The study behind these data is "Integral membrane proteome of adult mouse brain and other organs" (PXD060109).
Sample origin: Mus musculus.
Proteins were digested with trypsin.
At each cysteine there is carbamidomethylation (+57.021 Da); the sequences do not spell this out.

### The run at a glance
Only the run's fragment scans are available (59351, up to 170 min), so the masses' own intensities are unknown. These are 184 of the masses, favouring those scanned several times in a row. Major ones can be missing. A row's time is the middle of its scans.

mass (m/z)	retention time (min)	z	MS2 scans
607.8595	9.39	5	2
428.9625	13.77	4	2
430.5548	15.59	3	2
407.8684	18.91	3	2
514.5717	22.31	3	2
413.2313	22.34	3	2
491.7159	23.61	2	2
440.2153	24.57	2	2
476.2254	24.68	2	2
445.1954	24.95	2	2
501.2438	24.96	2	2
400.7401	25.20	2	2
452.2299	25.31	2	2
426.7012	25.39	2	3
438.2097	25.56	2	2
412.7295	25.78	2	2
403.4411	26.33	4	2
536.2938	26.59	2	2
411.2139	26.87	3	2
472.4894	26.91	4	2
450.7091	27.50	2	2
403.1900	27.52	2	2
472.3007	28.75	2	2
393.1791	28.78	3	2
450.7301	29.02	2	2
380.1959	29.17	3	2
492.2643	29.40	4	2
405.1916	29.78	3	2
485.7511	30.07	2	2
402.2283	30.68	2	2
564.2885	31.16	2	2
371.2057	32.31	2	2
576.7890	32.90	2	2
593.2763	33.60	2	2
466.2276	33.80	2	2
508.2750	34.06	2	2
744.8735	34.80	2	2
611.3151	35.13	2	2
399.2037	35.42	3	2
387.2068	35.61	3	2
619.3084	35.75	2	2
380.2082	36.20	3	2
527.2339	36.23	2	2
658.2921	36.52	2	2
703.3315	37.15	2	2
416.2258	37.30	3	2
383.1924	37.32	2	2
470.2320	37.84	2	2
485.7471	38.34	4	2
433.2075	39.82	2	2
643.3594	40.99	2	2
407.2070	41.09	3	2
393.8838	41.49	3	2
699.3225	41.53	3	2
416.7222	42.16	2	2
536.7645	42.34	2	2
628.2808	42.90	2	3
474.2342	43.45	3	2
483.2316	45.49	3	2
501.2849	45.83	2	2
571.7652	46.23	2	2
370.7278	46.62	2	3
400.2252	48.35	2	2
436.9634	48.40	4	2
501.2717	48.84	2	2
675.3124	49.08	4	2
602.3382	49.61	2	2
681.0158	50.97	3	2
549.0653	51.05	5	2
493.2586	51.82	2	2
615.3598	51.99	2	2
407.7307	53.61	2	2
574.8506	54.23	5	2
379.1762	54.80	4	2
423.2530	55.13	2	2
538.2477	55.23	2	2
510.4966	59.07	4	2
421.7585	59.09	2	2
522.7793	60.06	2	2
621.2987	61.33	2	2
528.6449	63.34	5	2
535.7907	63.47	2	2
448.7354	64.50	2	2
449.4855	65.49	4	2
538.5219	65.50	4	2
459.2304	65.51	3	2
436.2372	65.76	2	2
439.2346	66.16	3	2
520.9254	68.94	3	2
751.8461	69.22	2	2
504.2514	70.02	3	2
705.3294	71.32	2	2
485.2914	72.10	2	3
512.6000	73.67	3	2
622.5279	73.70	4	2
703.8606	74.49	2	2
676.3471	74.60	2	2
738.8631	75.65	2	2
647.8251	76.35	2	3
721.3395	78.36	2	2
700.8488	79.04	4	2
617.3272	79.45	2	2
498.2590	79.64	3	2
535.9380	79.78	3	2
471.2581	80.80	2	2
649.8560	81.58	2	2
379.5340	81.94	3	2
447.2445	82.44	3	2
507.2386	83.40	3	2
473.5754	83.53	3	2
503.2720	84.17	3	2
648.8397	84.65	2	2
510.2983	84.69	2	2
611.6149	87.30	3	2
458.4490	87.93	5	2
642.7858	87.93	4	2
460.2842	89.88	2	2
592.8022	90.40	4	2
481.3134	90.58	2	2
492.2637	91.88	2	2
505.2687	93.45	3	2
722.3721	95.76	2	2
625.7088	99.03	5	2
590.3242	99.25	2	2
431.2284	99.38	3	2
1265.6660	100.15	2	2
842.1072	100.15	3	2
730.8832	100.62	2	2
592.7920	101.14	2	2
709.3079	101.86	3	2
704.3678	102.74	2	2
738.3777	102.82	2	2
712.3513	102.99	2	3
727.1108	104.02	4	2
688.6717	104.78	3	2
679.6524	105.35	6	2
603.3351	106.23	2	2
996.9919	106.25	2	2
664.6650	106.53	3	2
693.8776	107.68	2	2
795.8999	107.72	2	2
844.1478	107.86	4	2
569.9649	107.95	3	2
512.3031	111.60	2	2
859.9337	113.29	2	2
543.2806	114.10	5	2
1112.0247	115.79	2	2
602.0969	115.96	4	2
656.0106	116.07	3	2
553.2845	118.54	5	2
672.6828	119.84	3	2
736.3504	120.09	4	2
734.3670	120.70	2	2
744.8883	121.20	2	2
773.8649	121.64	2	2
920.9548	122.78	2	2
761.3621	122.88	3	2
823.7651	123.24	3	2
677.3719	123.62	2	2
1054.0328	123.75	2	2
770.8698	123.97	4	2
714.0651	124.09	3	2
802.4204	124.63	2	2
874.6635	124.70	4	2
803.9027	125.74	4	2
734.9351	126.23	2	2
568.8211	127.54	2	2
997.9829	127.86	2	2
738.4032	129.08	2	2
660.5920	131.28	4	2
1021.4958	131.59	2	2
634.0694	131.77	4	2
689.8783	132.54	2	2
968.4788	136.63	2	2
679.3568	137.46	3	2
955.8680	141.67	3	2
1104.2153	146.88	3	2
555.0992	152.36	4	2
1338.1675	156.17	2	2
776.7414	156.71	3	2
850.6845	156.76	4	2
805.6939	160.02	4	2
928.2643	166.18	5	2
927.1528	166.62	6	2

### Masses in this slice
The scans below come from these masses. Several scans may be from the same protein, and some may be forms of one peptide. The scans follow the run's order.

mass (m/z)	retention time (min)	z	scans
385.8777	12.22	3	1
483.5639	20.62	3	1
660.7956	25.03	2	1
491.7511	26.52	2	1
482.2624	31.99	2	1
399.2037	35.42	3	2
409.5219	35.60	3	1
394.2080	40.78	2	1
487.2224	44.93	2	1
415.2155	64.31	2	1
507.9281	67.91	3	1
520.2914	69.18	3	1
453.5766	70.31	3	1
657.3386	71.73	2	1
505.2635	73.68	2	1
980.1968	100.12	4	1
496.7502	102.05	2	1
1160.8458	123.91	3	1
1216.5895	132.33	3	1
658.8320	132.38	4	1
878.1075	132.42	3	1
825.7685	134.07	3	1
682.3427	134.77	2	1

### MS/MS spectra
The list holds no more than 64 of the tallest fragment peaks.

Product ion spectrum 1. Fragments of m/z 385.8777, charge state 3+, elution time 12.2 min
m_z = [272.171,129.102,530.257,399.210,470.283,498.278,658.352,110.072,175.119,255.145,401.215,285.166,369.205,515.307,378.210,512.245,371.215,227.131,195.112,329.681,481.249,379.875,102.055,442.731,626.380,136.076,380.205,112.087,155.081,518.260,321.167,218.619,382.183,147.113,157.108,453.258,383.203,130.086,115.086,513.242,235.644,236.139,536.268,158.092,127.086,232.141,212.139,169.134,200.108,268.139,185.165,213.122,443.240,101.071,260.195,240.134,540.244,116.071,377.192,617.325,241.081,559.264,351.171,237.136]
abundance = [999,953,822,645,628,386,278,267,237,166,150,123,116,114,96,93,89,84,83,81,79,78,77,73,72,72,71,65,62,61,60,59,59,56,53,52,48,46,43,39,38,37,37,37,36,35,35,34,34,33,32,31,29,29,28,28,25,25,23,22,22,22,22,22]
Proposed peptide: RQNVKEEPR - almost certain, 99%
Source protein: Phospholipase D1 (Pld1, Q9Z280)
Peak assignments: y2 (272.171), y4 (530.257), b3 (399.210), a4 (470.283), b4 (498.278), y5 (658.352), y1 (175.119), y2-NH3 (255.145), y3 (401.215), b2 (285.166), b6-H2O^2 (369.205), b6^2 (378.210), y4-H2O (512.245), a3 (371.215), y5^2 (329.681), b4-NH3 (481.249), precursor-H2O^3 (379.875), E immonium (102.055), b7^2 (442.731), b5 (626.380), precursor-NH3^3 (380.205), R-NH3 immonium (112.087), y5-NH3^2 (321.167), b3-NH3 (382.183), y1-H2O (157.108), y3-H2O (383.203), y1-NH3 (158.092), b3^2 (200.108), b2-NH3 (268.139), Q immonium (101.071)

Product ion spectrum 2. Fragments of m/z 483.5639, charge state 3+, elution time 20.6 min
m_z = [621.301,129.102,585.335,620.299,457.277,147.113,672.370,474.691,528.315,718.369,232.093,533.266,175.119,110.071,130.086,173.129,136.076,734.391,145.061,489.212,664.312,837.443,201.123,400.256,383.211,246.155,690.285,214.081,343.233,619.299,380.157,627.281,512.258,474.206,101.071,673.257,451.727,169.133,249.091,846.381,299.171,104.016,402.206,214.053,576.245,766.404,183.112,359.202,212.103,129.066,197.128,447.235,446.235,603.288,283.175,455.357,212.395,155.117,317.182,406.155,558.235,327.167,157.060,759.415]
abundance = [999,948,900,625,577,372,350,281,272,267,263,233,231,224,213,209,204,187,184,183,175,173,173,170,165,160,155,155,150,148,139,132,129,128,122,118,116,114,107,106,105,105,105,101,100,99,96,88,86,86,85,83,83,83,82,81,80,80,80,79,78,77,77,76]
Proposed peptide: KMNDSNSSGAGGPVK - almost certain, 99%
Source protein: Ras-related protein Rab-8B (Rab8b, P61028)
Peak assignments: y1-H2O (129.102), y7 (585.335), y5 (457.277), y1 (147.113), y8 (672.370), y6 (528.315), int(SSG) (232.093), y1-NH3 (130.086), b4 (489.212), y4 (400.256), b6 (690.285), int(SSG-H2O) (214.081), y3 (343.233), b7-H2O^2 (380.157), b6-NH3 (673.257), b5 (576.245), int(GGP) (212.103), b5-H2O (558.235)

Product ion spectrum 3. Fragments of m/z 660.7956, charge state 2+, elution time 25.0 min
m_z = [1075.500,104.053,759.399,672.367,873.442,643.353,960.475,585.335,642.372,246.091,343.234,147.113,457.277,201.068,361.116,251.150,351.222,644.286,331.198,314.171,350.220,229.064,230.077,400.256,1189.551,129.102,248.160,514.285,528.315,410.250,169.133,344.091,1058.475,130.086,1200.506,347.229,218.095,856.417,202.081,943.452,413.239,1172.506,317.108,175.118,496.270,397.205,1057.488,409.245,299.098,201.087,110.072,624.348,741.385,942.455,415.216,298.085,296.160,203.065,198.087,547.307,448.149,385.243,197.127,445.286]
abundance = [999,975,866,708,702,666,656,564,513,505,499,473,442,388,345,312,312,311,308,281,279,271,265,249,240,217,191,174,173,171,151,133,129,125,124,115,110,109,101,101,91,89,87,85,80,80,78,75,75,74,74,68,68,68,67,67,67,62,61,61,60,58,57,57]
Compared with scan 2, the neutral mass is about 128.09 Da lighter. Shared peaks include that scan's y1, y3, y4, y5, y6, y7 and y8. Shifted by that mass: scan 2's b4 to 361.116 (b3 here), b5 to 448.149 (b4 here).
Proposed peptide: MNDSNSSGAGGPVK - almost certain, 99%
Source protein: Ras-related protein Rab-8B (Rab8b, P61028)
Peak assignments: y12 (1075.500), M immonium (104.053), y9 (759.399), y8 (672.367), y10 (873.442), y11 (960.475), y7 (585.335), b2 (246.091), y3 (343.234), y1 (147.113), y5 (457.277), b3 (361.116), b2-NH3 (229.064), int(ND) (230.077), y4 (400.256), y13 (1189.551), y1-H2O (129.102), y6 (528.315), int(PV-CO) (169.133), b3-NH3 (344.091), y12-NH3 (1058.475), y1-NH3 (130.086), a2 (218.095), y10-NH3 (856.417), int(SN) (202.081), y11-NH3 (943.452), int(NDS) (317.108), y12-H2O (1057.488), int(NDS-H2O) (299.098), y9-H2O (741.385), int(DS) (203.065), b4 (448.149), int(PV) (197.127)

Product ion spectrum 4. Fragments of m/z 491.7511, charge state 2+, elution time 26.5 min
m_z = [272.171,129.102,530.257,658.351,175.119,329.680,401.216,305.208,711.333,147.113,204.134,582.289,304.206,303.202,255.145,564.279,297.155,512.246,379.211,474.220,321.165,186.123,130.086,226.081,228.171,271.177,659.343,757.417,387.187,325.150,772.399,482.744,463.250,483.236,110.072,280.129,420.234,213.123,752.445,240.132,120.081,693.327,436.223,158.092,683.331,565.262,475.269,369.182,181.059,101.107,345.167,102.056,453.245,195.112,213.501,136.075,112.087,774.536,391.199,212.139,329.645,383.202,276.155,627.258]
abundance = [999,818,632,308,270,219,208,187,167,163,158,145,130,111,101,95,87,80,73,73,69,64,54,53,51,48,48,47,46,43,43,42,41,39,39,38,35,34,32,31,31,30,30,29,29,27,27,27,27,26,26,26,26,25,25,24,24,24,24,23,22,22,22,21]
Relative to scan 1, this peptide measures about 173.12 Da lighter. Shared peaks include scan 1's y1, y2, y3, y4, y5 and y5^2. Shifted by that mass: that scan's b3 to 226.081 (b2 here), b4 to 325.150 (b3 here), b5 to 453.245 (b4 here).
Proposed peptide: [Gln->pyro-Glu]-QNVKEEPR - almost certain, 99%
Source protein: Phospholipase D1 (Pld1, Q9Z280)
Peak assignments: y2 (272.171), y4 (530.257), y5 (658.351), y1 (175.119), y5^2 (329.680), y3 (401.216), b6 (711.333), b5 (582.289), y2-NH3 (255.145), b5-H2O (564.279), a3 (297.155), y4-H2O (512.246), y6^2 (379.211), y5-NH3^2 (321.165), b2 (226.081), int(VK) (228.171), y6 (757.417), int(KEE) (387.187), b3 (325.150), precursor-H2O^2 (482.744), precursor-NH3^2 (483.236), b6-H2O (693.327), b4-NH3 (436.223), y1-NH3 (158.092), a6 (683.331), b5-NH3 (565.262), K immonium (101.107), E immonium (102.056), b4 (453.245), R-NH3 immonium (112.087), y3-H2O (383.202)

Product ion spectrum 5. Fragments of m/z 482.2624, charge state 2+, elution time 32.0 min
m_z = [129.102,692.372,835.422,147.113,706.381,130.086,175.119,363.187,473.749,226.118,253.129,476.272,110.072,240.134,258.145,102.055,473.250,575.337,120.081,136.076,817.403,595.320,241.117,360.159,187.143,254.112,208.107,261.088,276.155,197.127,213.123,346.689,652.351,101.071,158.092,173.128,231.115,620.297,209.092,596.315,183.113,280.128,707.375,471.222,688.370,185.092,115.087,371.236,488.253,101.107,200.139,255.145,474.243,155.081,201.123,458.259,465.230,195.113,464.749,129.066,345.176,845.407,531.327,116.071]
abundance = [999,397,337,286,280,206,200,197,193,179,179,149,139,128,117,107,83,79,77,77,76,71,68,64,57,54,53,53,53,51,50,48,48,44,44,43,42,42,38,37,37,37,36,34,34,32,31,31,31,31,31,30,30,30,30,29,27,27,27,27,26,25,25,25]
Proposed peptide: KEMVLSEK - almost certain, 99%
Source protein: Dolichyl-diphosphooligosaccharide--protein glycosyltransferase subunit MAGT1 (Magt1, Q9CQY5)
Peak assignments: y1-H2O (129.102), y7 (835.422), y1 (147.113), y6 (706.381), y1-NH3 (130.086), y3 (363.187), precursor-NH3^2 (473.749), y4 (476.272), b2-H2O (240.134), b2 (258.145), E immonium (102.055), y5 (575.337), b2-NH3 (241.117), int(EMV) (360.159), y2 (276.155), b4-NH3 (471.222), b6 (688.370), b4 (488.253), a1 (101.107), y4-H2O (458.259), y3-H2O (345.176)

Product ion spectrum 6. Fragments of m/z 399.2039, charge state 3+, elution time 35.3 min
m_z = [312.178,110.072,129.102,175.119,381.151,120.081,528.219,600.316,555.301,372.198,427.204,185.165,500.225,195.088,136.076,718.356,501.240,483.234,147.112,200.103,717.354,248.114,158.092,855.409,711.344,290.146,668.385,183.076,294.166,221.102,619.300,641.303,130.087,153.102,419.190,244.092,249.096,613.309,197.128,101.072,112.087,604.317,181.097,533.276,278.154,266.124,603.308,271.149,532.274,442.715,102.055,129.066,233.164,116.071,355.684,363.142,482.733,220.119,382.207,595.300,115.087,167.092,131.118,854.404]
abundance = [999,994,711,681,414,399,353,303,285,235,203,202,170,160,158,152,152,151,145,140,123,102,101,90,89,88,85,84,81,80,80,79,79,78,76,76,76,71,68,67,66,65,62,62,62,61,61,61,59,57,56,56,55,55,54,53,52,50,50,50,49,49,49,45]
Proposed peptide: HGADFLKDHR - almost certain, 99%
Source protein: Phospholipase D1 (Pld1, Q9Z280)
Peak assignments: y2 (312.178), H immonium (110.072), y1 (175.119), b4 (381.151), F immonium (120.081), b5 (528.219), y4 (555.301), y3 (427.204), a5 (500.225), b2 (195.088), b3-H2O (248.114), y1-NH3 (158.092), y5 (668.385), y2-H2O (294.166), b6 (641.303), int(GAD) (244.092), a6 (613.309), int(GA-CO) (101.072), R-NH3 immonium (112.087), y4^2 (278.154), b3 (266.124), b8^2 (442.715), int(GA) (129.066), b4-H2O (363.142), a2 (167.092)

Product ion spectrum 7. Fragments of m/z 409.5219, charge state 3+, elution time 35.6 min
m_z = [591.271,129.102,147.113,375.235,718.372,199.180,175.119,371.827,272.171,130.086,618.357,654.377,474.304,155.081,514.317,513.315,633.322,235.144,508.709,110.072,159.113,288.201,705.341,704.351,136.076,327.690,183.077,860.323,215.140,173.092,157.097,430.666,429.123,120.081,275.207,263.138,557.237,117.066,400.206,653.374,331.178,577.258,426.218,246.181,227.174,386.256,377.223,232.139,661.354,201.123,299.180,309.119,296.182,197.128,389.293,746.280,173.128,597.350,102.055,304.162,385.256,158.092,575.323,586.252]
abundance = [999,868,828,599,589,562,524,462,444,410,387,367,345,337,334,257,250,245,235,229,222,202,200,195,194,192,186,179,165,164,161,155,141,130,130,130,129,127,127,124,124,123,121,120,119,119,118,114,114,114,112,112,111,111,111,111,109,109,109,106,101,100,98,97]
Proposed peptide: IPGVNCCGHGR - highly likely, 90%
Source protein: Phospholipase D1 (Pld1, Q9Z280)
Peak assignments: y1 (175.119), y10^3 (371.827), y9^2 (508.709), H immonium (110.072), y7 (860.323), y7^2 (430.666), y10^2 (557.237), y4 (426.218), y2 (232.139), y6 (746.280), y1-NH3 (158.092), y5 (586.252)

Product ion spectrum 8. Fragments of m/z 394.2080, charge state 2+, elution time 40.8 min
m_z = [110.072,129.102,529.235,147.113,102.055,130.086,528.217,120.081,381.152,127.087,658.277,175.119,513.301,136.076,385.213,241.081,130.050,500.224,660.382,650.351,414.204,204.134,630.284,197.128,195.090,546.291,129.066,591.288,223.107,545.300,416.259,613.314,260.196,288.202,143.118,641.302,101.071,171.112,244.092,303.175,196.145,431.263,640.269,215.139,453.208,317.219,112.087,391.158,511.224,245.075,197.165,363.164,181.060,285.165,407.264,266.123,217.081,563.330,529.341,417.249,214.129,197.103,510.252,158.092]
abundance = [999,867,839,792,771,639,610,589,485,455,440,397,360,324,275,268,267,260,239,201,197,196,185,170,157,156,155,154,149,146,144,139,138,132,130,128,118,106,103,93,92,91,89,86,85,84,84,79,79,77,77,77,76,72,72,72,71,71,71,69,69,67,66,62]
Relative to scan 6, this peptide measures about 408.19 Da lighter. Shared peaks include that scan's b2, b3, b4, b5 and b6. Shifted by that mass: scan 6's y4 to 147.113 (y1 here), y5 to 260.196 (y2 here).
Proposed peptide: HGADFLK - almost certain, 99%
Source protein: Phospholipase D1 (Pld1, Q9Z280)
Peak assignments: H immonium (110.072), y1-H2O (129.102), y1 (147.113), y1-NH3 (130.086), b5 (528.217), F immonium (120.081), b4 (381.152), a5 (500.224), y6 (650.351), b2 (195.090), y2 (260.196), b6 (641.302), int(GAD) (244.092), int(GADF) (391.158), y3 (407.264), b3 (266.123)

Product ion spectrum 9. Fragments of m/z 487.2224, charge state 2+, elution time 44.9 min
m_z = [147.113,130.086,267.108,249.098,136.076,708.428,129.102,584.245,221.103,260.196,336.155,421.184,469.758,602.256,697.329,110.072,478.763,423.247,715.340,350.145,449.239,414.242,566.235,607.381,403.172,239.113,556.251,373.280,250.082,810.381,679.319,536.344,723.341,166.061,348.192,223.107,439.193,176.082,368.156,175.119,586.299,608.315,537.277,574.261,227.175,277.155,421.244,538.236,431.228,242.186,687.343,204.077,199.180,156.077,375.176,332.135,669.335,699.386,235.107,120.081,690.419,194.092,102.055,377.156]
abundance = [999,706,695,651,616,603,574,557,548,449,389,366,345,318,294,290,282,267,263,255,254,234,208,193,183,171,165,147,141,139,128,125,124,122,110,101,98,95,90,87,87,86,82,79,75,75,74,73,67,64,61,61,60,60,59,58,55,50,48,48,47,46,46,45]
Proposed peptide: YSN[Deamidated]AFTNR - highly likely, 90%
Source protein: Dolichyl-diphosphooligosaccharide--protein glycosyltransferase subunit MAGT1 (Magt1, Q9CQY5)
Peak assignments: Y immonium (136.076), y7 (810.381), y6 (723.341), a2 (223.107), y1 (175.119), y5 (608.315), y4 (537.277), F immonium (120.081)

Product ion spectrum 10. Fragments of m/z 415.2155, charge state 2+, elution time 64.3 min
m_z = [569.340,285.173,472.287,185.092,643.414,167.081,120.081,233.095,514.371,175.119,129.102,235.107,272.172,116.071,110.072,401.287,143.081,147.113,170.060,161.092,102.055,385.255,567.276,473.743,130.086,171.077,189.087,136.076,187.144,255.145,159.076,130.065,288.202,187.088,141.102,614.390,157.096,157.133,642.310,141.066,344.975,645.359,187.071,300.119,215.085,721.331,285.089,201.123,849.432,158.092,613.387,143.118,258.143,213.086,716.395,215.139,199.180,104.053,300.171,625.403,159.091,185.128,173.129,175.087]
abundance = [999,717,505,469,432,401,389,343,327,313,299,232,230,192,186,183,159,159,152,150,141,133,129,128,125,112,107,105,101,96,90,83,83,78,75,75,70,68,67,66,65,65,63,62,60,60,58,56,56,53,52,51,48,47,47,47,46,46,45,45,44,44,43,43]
Proposed peptide: EMPSLPR - almost certain, 99%
Source protein: Phospholipase D1 (Pld1, Q9Z280)
Peak assignments: y5 (569.340), y5^2 (285.173), y4 (472.287), a2 (233.095), y1 (175.119), y2 (272.172), a1 (102.055), y3 (385.255), y2-NH3 (255.145), y1-NH3 (158.092), M immonium (104.053)

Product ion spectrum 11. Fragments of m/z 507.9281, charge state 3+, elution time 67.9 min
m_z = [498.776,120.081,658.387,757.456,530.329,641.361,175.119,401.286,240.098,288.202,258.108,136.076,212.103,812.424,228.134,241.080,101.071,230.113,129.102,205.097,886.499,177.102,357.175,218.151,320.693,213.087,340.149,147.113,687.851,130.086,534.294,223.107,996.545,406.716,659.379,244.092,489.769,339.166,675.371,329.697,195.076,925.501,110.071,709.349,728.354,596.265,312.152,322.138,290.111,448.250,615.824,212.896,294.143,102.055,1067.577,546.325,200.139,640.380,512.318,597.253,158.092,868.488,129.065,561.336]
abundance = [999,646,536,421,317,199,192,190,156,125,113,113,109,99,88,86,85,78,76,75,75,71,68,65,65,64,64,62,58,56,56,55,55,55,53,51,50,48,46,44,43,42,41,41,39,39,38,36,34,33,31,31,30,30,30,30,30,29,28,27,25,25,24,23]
Proposed peptide: FGSYAALHENTLAK - almost certain, 99%
Source protein: Phospholipase D1 (Pld1, Q9Z280)
Peak assignments: y9^2 (498.776), F immonium (120.081), Y immonium (136.076), y7 (812.424), y1-H2O (129.102), b2 (205.097), a2 (177.102), y2 (218.151), y1 (147.113), y13^2 (687.851), y1-NH3 (130.086), y10^2 (534.294), y9 (996.545), y7^2 (406.716), int(EN) (244.092), y9-H2O^2 (489.769), y6 (675.371), y8 (925.501), H immonium (110.071), int(SYA) (322.138), y11^2 (615.824), E immonium (102.055), y10 (1067.577), y5 (546.325), y2-H2O (200.139)

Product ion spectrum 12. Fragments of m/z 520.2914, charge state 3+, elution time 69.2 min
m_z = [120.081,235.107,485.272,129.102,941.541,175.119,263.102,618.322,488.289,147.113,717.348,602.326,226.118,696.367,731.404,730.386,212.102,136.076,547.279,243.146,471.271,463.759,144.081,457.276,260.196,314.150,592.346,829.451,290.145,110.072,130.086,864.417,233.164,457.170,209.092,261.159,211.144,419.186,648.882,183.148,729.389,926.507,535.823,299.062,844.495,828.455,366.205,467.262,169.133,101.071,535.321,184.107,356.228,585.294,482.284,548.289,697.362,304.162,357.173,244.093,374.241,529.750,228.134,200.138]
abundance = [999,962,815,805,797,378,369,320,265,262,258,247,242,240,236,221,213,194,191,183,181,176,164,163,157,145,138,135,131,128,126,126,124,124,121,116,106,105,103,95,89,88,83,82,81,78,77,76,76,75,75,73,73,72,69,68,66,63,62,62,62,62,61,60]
Proposed peptide: DFINKPILAKEDR - almost certain, 99%
Source protein: a variant or close relative of Phospholipase D1 (Pld1, Q9Z280)
Peak assignments: F immonium (120.081), a2 (235.107), b8 (941.541), y1 (175.119), b2 (263.102), b5 (618.322), y6 (731.404), y4 (547.279), int(NK) (243.146), b8^2 (471.271), y10^2 (592.346), y2 (290.145), int(FI-CO) (233.164), int(FI) (261.159), int(PI) (211.144), y3 (419.186), y11^2 (648.882), int(PI-CO) (183.148), y9^2 isotope (535.823), y7 (844.495), b7 (828.455), y6^2 (366.205), y9^2 (535.321), int(INK) (356.228), b6-H2O (697.362), int(IN) (228.134), int(AK) (200.138)

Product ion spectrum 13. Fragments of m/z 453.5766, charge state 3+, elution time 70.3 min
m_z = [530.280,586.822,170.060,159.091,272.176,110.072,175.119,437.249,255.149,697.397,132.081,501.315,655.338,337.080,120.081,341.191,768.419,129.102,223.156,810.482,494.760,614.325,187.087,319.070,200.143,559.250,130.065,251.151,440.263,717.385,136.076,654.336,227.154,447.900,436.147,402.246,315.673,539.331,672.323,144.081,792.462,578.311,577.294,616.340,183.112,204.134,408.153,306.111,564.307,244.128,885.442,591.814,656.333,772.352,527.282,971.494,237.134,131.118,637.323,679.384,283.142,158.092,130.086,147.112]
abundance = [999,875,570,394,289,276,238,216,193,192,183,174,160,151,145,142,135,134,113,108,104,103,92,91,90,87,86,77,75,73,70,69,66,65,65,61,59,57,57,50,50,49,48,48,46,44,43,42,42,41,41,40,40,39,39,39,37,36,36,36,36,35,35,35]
Proposed peptide: WIADRTDVNIR - almost certain, 99%
Source protein: Dolichyl-diphosphooligosaccharide--protein glycosyltransferase subunit MAGT1 (Magt1, Q9CQY5)
Peak assignments: y9^2 (530.280), y10^2 (586.822), W immonium (159.091), a2 (272.176), y1 (175.119), y7^2 (437.249), y4 (501.315), y8^2 (494.760), y6 (717.385), precursor-NH3^3 (447.900), y3 (402.246), y10-NH3^2 (578.311), y5 (616.340), y8-NH3 (971.494), y1-NH3 (158.092)

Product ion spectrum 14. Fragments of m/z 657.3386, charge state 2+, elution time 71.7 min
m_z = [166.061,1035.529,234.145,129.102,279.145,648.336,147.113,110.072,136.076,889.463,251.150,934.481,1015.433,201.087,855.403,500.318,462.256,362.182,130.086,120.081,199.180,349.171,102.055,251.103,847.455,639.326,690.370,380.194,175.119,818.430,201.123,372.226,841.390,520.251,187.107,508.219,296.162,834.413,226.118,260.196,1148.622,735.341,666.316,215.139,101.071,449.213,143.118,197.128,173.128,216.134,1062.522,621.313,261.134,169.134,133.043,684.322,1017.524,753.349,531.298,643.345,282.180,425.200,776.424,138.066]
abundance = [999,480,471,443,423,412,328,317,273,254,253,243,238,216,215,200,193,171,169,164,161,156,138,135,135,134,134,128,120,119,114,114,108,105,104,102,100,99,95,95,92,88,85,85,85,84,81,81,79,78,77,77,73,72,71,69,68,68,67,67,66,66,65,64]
Proposed peptide: [Formyl]-HLTSAQSVLDSK - highly likely, 85% or anything else - less likely, 15%
Source protein: 3-beta-hydroxysteroid-Delta(8),Delta(7)-isomerase (Ebp, P70245)
Peak assignments: b1 (166.061), y10 (1035.529), y2 (234.145), y1-H2O (129.102), b2 (279.145), precursor-H2O^2 (648.336), y1 (147.113), H immonium (110.072), a2 (251.150), y9 (934.481), y4 (462.256), b3-H2O (362.182), y1-NH3 (130.086), y3 (349.171), y8 (847.455), b3 (380.194), b5-H2O (520.251), int(SV) (187.107), b8-H2O (834.413), y11 (1148.622), b7-H2O (735.341), b6 (666.316), int(LT) (215.139), Q immonium (101.071), b4-H2O (449.213), int(LT-H2O) (197.128), y2-H2O (216.134), b10-H2O (1062.522), b2-H2O (261.134), y10-H2O (1017.524), b7 (753.349), y7 (776.424), a1 (138.066)

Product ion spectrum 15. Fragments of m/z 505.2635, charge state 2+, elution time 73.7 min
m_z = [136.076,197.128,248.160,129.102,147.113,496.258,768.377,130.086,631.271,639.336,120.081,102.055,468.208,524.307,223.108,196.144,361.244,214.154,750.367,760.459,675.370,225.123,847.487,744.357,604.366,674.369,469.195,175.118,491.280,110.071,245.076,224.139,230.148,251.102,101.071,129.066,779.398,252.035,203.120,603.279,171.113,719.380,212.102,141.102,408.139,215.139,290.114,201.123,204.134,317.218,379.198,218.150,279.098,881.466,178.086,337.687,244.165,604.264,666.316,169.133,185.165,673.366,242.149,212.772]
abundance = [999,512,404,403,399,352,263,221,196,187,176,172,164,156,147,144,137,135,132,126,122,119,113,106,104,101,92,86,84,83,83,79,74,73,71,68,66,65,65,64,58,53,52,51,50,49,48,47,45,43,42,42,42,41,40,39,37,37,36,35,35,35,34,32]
Proposed peptide: QLEDYLTK - almost certain, 99%
Source protein: Phospholipase D1 (Pld1, Q9Z280)
Peak assignments: Y immonium (136.076), int(LT-H2O) (197.128), y2 (248.160), y1-H2O (129.102), y1 (147.113), precursor-H2O^2 (496.258), y6 (768.377), y1-NH3 (130.086), b5-H2O (631.271), y5 (639.336), E immonium (102.055), b4-H2O (468.208), y4 (524.307), y3 (361.244), a2 (214.154), y6-H2O (750.367), b2-NH3 (225.123), b6-H2O (744.357), b4-NH3 (469.195), int(ED) (245.076), b2-H2O (224.139), y2-H2O (230.148), a1 (101.071), int(EDY) (408.139), int(LT) (215.139), int(DY) (279.098), y7 (881.466), b2 (242.149)
Likely co-fragmented peptide: YSGVLSSIGK (2+), giving y2 (204.134), b2 (251.102), y3 (317.218), y5 (491.280), y6 (604.366), y8 (760.459), y9 (847.487)

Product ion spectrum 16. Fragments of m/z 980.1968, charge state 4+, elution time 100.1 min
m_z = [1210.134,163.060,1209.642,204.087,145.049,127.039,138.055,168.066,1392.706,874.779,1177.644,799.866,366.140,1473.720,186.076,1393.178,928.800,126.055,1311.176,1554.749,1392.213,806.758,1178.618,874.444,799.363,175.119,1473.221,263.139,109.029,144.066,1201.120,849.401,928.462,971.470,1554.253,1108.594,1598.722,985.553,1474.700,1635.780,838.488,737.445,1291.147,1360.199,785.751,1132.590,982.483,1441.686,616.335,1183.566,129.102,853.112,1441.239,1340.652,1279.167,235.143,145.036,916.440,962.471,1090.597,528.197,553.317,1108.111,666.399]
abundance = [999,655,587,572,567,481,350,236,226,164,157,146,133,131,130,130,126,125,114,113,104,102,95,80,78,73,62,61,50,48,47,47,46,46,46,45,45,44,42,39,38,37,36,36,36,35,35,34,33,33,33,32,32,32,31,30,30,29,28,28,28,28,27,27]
Proposed peptide: APPRN[Glycan:HexNAc2Hex8]YSVVVM[Oxidation]FTALQLHR - highly likely, 90%
Source protein: Dolichyl-diphosphooligosaccharide--protein glycosyltransferase subunit MAGT1 (Magt1, Q9CQY5)
Peak assignments: Y1^2 isotope (1210.134), Y1^2 (1209.642), HexNAc oxonium (204.087), HexNAc fragment oxonium (138.055), HexNAc-2H2O oxonium (168.066), Y3^2 isotope (1392.706), Y2^3 isotope (874.779), HexHexNAc oxonium (366.140), Y4^2 isotope (1473.720), HexNAc-H2O oxonium (186.076), Y3^3 isotope (928.800), Y2^2 (1311.176), Y5^2 isotope (1554.749), Y3^2 (1392.213), Y1^3 (806.758), Y2^3 (874.444), y1 (175.119), Y4^2 (1473.221), HexNAc fragment oxonium (144.066), Y3^3 (928.462), Y5^2 (1554.253), y8 (985.553), y7 (838.488), y6 (737.445), y9 (1132.590), Y4^3 (982.483), y10^2 (616.335), Hex2HexNAc oxonium (528.197), y4 (553.317), Y0^2 (1108.111), y5 (666.399)

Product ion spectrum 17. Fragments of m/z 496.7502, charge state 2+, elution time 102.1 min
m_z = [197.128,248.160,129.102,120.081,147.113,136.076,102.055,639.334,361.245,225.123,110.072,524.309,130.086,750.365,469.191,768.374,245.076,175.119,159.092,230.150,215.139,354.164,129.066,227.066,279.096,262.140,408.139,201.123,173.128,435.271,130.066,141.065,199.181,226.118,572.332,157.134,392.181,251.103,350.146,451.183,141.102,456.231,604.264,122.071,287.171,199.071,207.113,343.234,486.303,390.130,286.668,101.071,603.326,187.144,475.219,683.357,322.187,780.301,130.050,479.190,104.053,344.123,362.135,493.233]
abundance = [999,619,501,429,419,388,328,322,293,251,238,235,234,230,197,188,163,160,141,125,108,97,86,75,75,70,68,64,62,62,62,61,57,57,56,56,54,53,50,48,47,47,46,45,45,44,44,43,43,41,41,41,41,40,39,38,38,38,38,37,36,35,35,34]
Compared with scan 15, this peptide measures about 17.03 Da lighter. The peaks in common include scan 15's y1, y2, y3, y4, y5 and y6. Shifted by that mass: that scan's b2 to 225.123.
Proposed peptide: [Gln->pyro-Glu]-QLEDYLTK - almost certain, 99%
Source protein: Phospholipase D1 (Pld1, Q9Z280)
Peak assignments: a2 (197.128), y2 (248.160), y1-H2O (129.102), y1 (147.113), Y immonium (136.076), E immonium (102.055), y5 (639.334), y3 (361.245), b2 (225.123), y4 (524.309), y1-NH3 (130.086), y6-H2O (750.365), b4 (469.191), y6 (768.374), int(ED) (245.076), y2-H2O (230.150), int(LT) (215.139), b3 (354.164), int(ED-H2O) (227.066), int(DY) (279.096), int(EDY) (408.139), int(DYL) (392.181), int(DY-CO) (251.103), b4-H2O (451.183), b2-H2O (207.113), y3-H2O (343.234), int(EDY-H2O) (390.130), Q immonium (101.071), int(LT-CO) (187.144)

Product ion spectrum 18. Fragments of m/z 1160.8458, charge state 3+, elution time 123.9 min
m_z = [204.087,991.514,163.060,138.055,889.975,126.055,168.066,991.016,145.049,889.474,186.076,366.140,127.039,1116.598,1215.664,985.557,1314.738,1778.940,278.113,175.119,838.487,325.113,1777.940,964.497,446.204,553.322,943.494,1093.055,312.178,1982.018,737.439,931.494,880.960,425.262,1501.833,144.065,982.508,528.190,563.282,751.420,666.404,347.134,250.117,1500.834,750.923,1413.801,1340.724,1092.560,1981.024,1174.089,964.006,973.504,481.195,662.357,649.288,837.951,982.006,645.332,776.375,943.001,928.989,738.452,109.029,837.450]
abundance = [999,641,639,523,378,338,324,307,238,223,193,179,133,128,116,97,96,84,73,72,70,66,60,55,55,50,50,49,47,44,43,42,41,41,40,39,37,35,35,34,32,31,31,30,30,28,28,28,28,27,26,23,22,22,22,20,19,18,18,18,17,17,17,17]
Proposed peptide: N[Glycan:HexNAc2Hex8]YSVVVMFTALQLHR - highly likely, 90%
Source protein: Dolichyl-diphosphooligosaccharide--protein glycosyltransferase subunit MAGT1 (Magt1, Q9CQY5)
Peak assignments: HexNAc oxonium (204.087), Y1^2 isotope (991.514), HexNAc fragment oxonium (138.055), Y0^2 isotope (889.975), HexNAc-2H2O oxonium (168.066), Y1^2 (991.016), Y0^2 (889.474), HexNAc-H2O oxonium (186.076), HexHexNAc oxonium (366.140), y9 (1116.598), y10 (1215.664), y8 (985.557), y11 (1314.738), Y0 isotope (1778.940), b2 (278.113), y1 (175.119), y7 (838.487), Y0 (1777.940), b4-H2O (446.204), y4 (553.322), Y2^2 isotope (1093.055), y2 (312.178), Y1 isotope (1982.018), y6 (737.439), y3 (425.262), y13 isotope (1501.833), HexNAc fragment oxonium (144.065), Hex2HexNAc oxonium (528.190), b5 (563.282), y13^2 isotope (751.420), y5 (666.404), b3-H2O (347.134), a2 (250.117), y13 (1500.834), y13^2 (750.923), y12 (1413.801), Y2^2 (1092.560), Y1 (1981.024), b6 (662.357)

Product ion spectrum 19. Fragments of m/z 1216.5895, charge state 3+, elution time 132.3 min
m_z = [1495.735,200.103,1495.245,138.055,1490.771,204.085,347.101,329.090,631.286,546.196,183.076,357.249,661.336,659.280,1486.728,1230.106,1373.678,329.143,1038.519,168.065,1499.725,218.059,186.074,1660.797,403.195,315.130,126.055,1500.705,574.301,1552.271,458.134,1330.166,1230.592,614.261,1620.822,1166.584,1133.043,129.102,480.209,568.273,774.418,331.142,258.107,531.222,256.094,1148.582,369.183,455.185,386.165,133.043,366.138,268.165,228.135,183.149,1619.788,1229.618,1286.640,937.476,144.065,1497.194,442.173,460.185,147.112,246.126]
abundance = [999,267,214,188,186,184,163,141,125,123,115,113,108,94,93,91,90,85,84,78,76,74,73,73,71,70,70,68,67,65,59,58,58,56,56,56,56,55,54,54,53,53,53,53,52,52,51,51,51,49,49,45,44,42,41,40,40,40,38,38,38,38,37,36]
Proposed peptide: AQEGCIPFSSIYNTQGFKEPNIQTYLSGCPIK - almost certain, 99%
Source protein: Phospholipase D1 (Pld1, Q9Z280)
Peak assignments: b2 (200.103), y26^2 (1495.245), y13 (1490.771), int(EGC) (347.101), int(EGC-H2O) (329.090), a6 (631.286), b5 (546.196), b2-NH3 (183.076), y3 (357.249), y6 (661.336), b6 (659.280), y26-NH3^2 (1486.728), b3 (329.143), y9 (1038.519), int(QEG) (315.130), y5 (574.301), y10 (1166.584), y1-H2O (129.102), y7 (774.418), int(GCI) (331.142), y10-H2O (1148.582), b4 (386.165), C(cam) immonium (133.043), y14 (1619.788), y21^2 (1229.618), y8 (937.476), int(EGCI) (460.185), y1 (147.112)

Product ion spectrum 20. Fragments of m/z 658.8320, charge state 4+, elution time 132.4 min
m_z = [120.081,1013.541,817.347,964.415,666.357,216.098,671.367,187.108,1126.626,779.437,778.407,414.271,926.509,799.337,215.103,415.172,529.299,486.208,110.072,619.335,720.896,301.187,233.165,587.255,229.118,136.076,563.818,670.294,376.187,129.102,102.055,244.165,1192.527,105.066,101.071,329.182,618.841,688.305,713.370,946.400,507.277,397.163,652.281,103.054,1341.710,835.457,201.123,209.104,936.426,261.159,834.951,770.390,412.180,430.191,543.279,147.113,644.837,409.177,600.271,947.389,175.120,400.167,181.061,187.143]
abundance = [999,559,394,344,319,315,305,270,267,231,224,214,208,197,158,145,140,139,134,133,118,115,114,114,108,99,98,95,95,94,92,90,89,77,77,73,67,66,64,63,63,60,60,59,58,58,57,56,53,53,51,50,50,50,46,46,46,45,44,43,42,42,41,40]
Proposed peptide: NYHATTEFLDVSQLSFIHDLGPK - almost certain, 99%
Source protein: Phospholipase D1 (Pld1, Q9Z280)
Peak assignments: F immonium (120.081), y9 (1013.541), b7 (817.347), b8 (964.415), y6 (666.357), int(SQ) (216.098), y12^2 (671.367), int(VS) (187.108), y10 (1126.626), y7 (779.437), y14^2 (778.407), y4 (414.271), y8 (926.509), b7-H2O (799.337), int(DV) (215.103), b3 (415.172), y5 (529.299), b4 (486.208), H immonium (110.072), y11-NH3^2 (619.335), y13^2 (720.896), y3 (301.187), int(FL-CO) (233.165), b5 (587.255), int(LD) (229.118), Y immonium (136.076), y10^2 (563.818), b6-H2O (670.294), int(FLD) (376.187), y1-H2O (129.102), E immonium (102.055), y2 (244.165), b10 (1192.527), Q immonium (101.071), int(SQL) (329.182), y11-H2O^2 (618.841), b6 (688.305), b8-H2O (946.400), y9^2 (507.277), b3-H2O (397.163), y12 (1341.710), y15^2 isotope (835.457), int(LS) (201.123), int(HA) (209.104), a8 (936.426), int(FL) (261.159), y15^2 (834.951), int(DVSQ) (430.191), y1 (147.113), b7^2 (409.177), b8-NH3 (947.389), b7-H2O^2 (400.167)

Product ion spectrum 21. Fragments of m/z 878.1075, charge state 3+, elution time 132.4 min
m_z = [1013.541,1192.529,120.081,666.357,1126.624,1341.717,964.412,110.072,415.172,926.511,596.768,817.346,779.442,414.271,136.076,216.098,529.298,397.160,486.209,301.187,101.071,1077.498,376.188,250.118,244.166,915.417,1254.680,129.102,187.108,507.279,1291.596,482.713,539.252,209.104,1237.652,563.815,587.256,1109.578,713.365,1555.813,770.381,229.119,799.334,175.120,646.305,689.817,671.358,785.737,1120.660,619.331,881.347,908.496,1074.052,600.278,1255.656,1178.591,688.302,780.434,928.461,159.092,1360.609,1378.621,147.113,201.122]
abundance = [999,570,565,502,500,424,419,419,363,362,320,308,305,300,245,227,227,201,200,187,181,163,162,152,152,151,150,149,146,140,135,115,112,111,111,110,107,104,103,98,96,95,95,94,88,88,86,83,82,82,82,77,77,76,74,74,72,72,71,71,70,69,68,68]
The same neutral mass as scan 20, at another charge and at about the same time. The peaks in common include that scan's y7, y8, y9, y9^2, y10, y10^2, y12 and y12^2.
Proposed peptide: NYHATTEFLDVSQLSFIHDLGPK - almost certain, 99%
Source protein: Phospholipase D1 (Pld1, Q9Z280)
Peak assignments: y9 (1013.541), b10 (1192.529), F immonium (120.081), y6 (666.357), y10 (1126.624), y12 (1341.717), b8 (964.412), H immonium (110.072), b3 (415.172), y8 (926.511), b10^2 (596.768), b7 (817.346), y7 (779.442), y4 (414.271), Y immonium (136.076), int(SQ) (216.098), y5 (529.298), b3-H2O (397.160), b4 (486.209), y3 (301.187), Q immonium (101.071), b9 (1077.498), int(FLD) (376.188), a2 (250.118), y2 (244.166), y11 (1254.680), y1-H2O (129.102), int(VS) (187.108), y9^2 (507.279), b11 (1291.596), b8^2 (482.713), b9^2 (539.252), int(HA) (209.104), y11-NH3 (1237.652), y10^2 (563.815), b5 (587.256), y20^2 (1109.578), y14 (1555.813), int(LD) (229.119), b7-H2O (799.334), b11^2 (646.305), b12^2 (689.817), y12^2 (671.358), y21^3 (785.737), y11-NH3^2 (619.331), y19^2 (1074.052), b6 (688.302), b12-H2O (1360.609), b12 (1378.621), y1 (147.113), int(LS) (201.122)

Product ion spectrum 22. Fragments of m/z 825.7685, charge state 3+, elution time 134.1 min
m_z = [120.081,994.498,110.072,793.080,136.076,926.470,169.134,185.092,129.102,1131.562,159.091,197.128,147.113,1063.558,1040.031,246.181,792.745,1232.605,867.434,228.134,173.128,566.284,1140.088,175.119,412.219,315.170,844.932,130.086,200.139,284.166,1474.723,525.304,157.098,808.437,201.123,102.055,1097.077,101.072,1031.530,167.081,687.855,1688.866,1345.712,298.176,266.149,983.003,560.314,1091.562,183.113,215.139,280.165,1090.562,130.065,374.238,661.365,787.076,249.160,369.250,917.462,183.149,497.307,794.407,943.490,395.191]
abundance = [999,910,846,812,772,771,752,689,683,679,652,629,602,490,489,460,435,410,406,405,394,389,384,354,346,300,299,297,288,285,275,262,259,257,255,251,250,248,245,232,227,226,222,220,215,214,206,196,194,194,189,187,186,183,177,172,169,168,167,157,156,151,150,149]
Proposed peptide: VPSINLYTIELTHGEFTWQVK - almost certain, 99%
Source protein: Phospholipase D1 (Pld1, Q9Z280)
Peak assignments: F immonium (120.081), y8 (994.498), H immonium (110.072), y20^3 isotope (793.080), Y immonium (136.076), y15^2 (926.470), a2 (169.134), int(PS) (185.092), y1-H2O (129.102), y9 (1131.562), W immonium (159.091), b2 (197.128), y1 (147.113), y17^2 (1040.031), y2 (246.181), y20^3 (792.745), y10 (1232.605), int(IN) (228.134), int(SI-CO) (173.128), y9^2 (566.284), y19^2 (1140.088), int(PSIN) (412.219), y14^2 (844.932), y1-NH3 (130.086), int(IN-CO) (200.139), b3 (284.166), y12 (1474.723), int(PSINL) (525.304), int(PS-CO) (157.098), y6 (808.437), int(SI) (201.123), E immonium (102.055), Q immonium (101.072), y17-NH3^2 (1031.530), int(PS-H2O) (167.081), y14 (1688.866), y11 (1345.712), int(PSI) (298.176), b3-H2O (266.149), y16^2 (983.003), y4 (560.314), int(SI-H2O) (183.113), int(TI) (215.139), int(PSI-H2O) (280.165), y3 (374.238), y5 (661.365), y15-H2O^2 (917.462), y13^2 (794.407)

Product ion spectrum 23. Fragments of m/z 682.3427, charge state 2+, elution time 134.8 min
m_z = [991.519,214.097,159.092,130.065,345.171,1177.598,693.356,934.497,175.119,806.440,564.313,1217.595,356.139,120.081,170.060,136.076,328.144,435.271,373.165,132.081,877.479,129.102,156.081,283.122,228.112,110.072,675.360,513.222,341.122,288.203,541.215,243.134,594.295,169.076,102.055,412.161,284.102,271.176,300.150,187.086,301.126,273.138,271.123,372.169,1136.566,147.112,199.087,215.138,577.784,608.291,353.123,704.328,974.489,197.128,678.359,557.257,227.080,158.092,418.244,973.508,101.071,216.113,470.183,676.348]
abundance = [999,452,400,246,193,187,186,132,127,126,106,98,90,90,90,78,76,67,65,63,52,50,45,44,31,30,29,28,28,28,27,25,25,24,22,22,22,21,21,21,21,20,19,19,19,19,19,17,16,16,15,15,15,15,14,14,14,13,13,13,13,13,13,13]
Proposed peptide: WWGGAIEEFIR - almost certain, 99%
Source protein: Phospholipase D1 (Pld1, Q9Z280)
Peak assignments: y9 (991.519), W immonium (159.092), a2 (345.171), y10 (1177.598), y5 (693.356), y8 (934.497), y1 (175.119), y6 (806.440), y4 (564.313), F immonium (120.081), y3 (435.271), b2 (373.165), y7 (877.479), y2 (288.203), int(IE) (243.134), E immonium (102.055), y2-NH3 (271.176), int(WGGA) (372.169), int(IE-CO) (215.138), y9-NH3 (974.489), y1-NH3 (158.092), y3-NH3 (418.244), y9-H2O (973.508)

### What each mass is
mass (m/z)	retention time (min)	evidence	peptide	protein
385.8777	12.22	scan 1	RQNVKEEPR	Pld1
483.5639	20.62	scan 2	KMNDSNSSGAGGPVK	Rab8b
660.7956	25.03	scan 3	MNDSNSSGAGGPVK	Rab8b
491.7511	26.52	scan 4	[Gln->pyro-Glu]-QNVKEEPR	Pld1
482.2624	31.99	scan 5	KEMVLSEK	Magt1
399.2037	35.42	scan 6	HGADFLKDHR	Pld1
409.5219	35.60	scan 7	IPGVNCCGHGR	Pld1
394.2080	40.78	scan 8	HGADFLK	Pld1
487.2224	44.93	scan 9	YSN[Deamidated]AFTNR	Magt1
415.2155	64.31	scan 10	EMPSLPR	Pld1
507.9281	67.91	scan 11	FGSYAALHENTLAK	Pld1
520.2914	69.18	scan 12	DFINKPILAKEDR	a variant or close relative of Pld1
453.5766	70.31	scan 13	WIADRTDVNIR	Magt1
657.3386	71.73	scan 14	[Formyl]-HLTSAQSVLDSK	Ebp
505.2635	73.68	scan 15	QLEDYLTK	Pld1
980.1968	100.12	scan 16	APPRN[Glycan:HexNAc2Hex8]YSVVVM[Oxidation]FTALQLHR	Magt1
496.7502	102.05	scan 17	[Gln->pyro-Glu]-QLEDYLTK	Pld1
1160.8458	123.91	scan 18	N[Glycan:HexNAc2Hex8]YSVVVMFTALQLHR	Magt1
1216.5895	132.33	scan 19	AQEGCIPFSSIYNTQGFKEPNIQTYLSGCPIK	Pld1
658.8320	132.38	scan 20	NYHATTEFLDVSQLSFIHDLGPK	Pld1
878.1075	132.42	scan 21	NYHATTEFLDVSQLSFIHDLGPK	Pld1
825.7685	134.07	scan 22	VPSINLYTIELTHGEFTWQVK	Pld1
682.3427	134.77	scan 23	WWGGAIEEFIR	Pld1

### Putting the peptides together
- Scans 1, 4, 6, 7, 8, 10, 11, 12, 15, 17, 19, 20, 21, 22 and 23: 13 peptides of Phospholipase D1 (Pld1, Q9Z280) or of its close relatives.
- Scans 2 and 3: 2 peptides of Ras-related protein Rab-8B (Rab8b, P61028). These scans cover residues 176-190 of its 207 residues.
- Scans 5, 9, 13, 16 and 18: 5 peptides of Dolichyl-diphosphooligosaccharide--protein glycosyltransferase subunit MAGT1 (Magt1, Q9CQY5). These scans cover residues 33-40, 67-85, 106-113 and 169-179 of its 335 residues.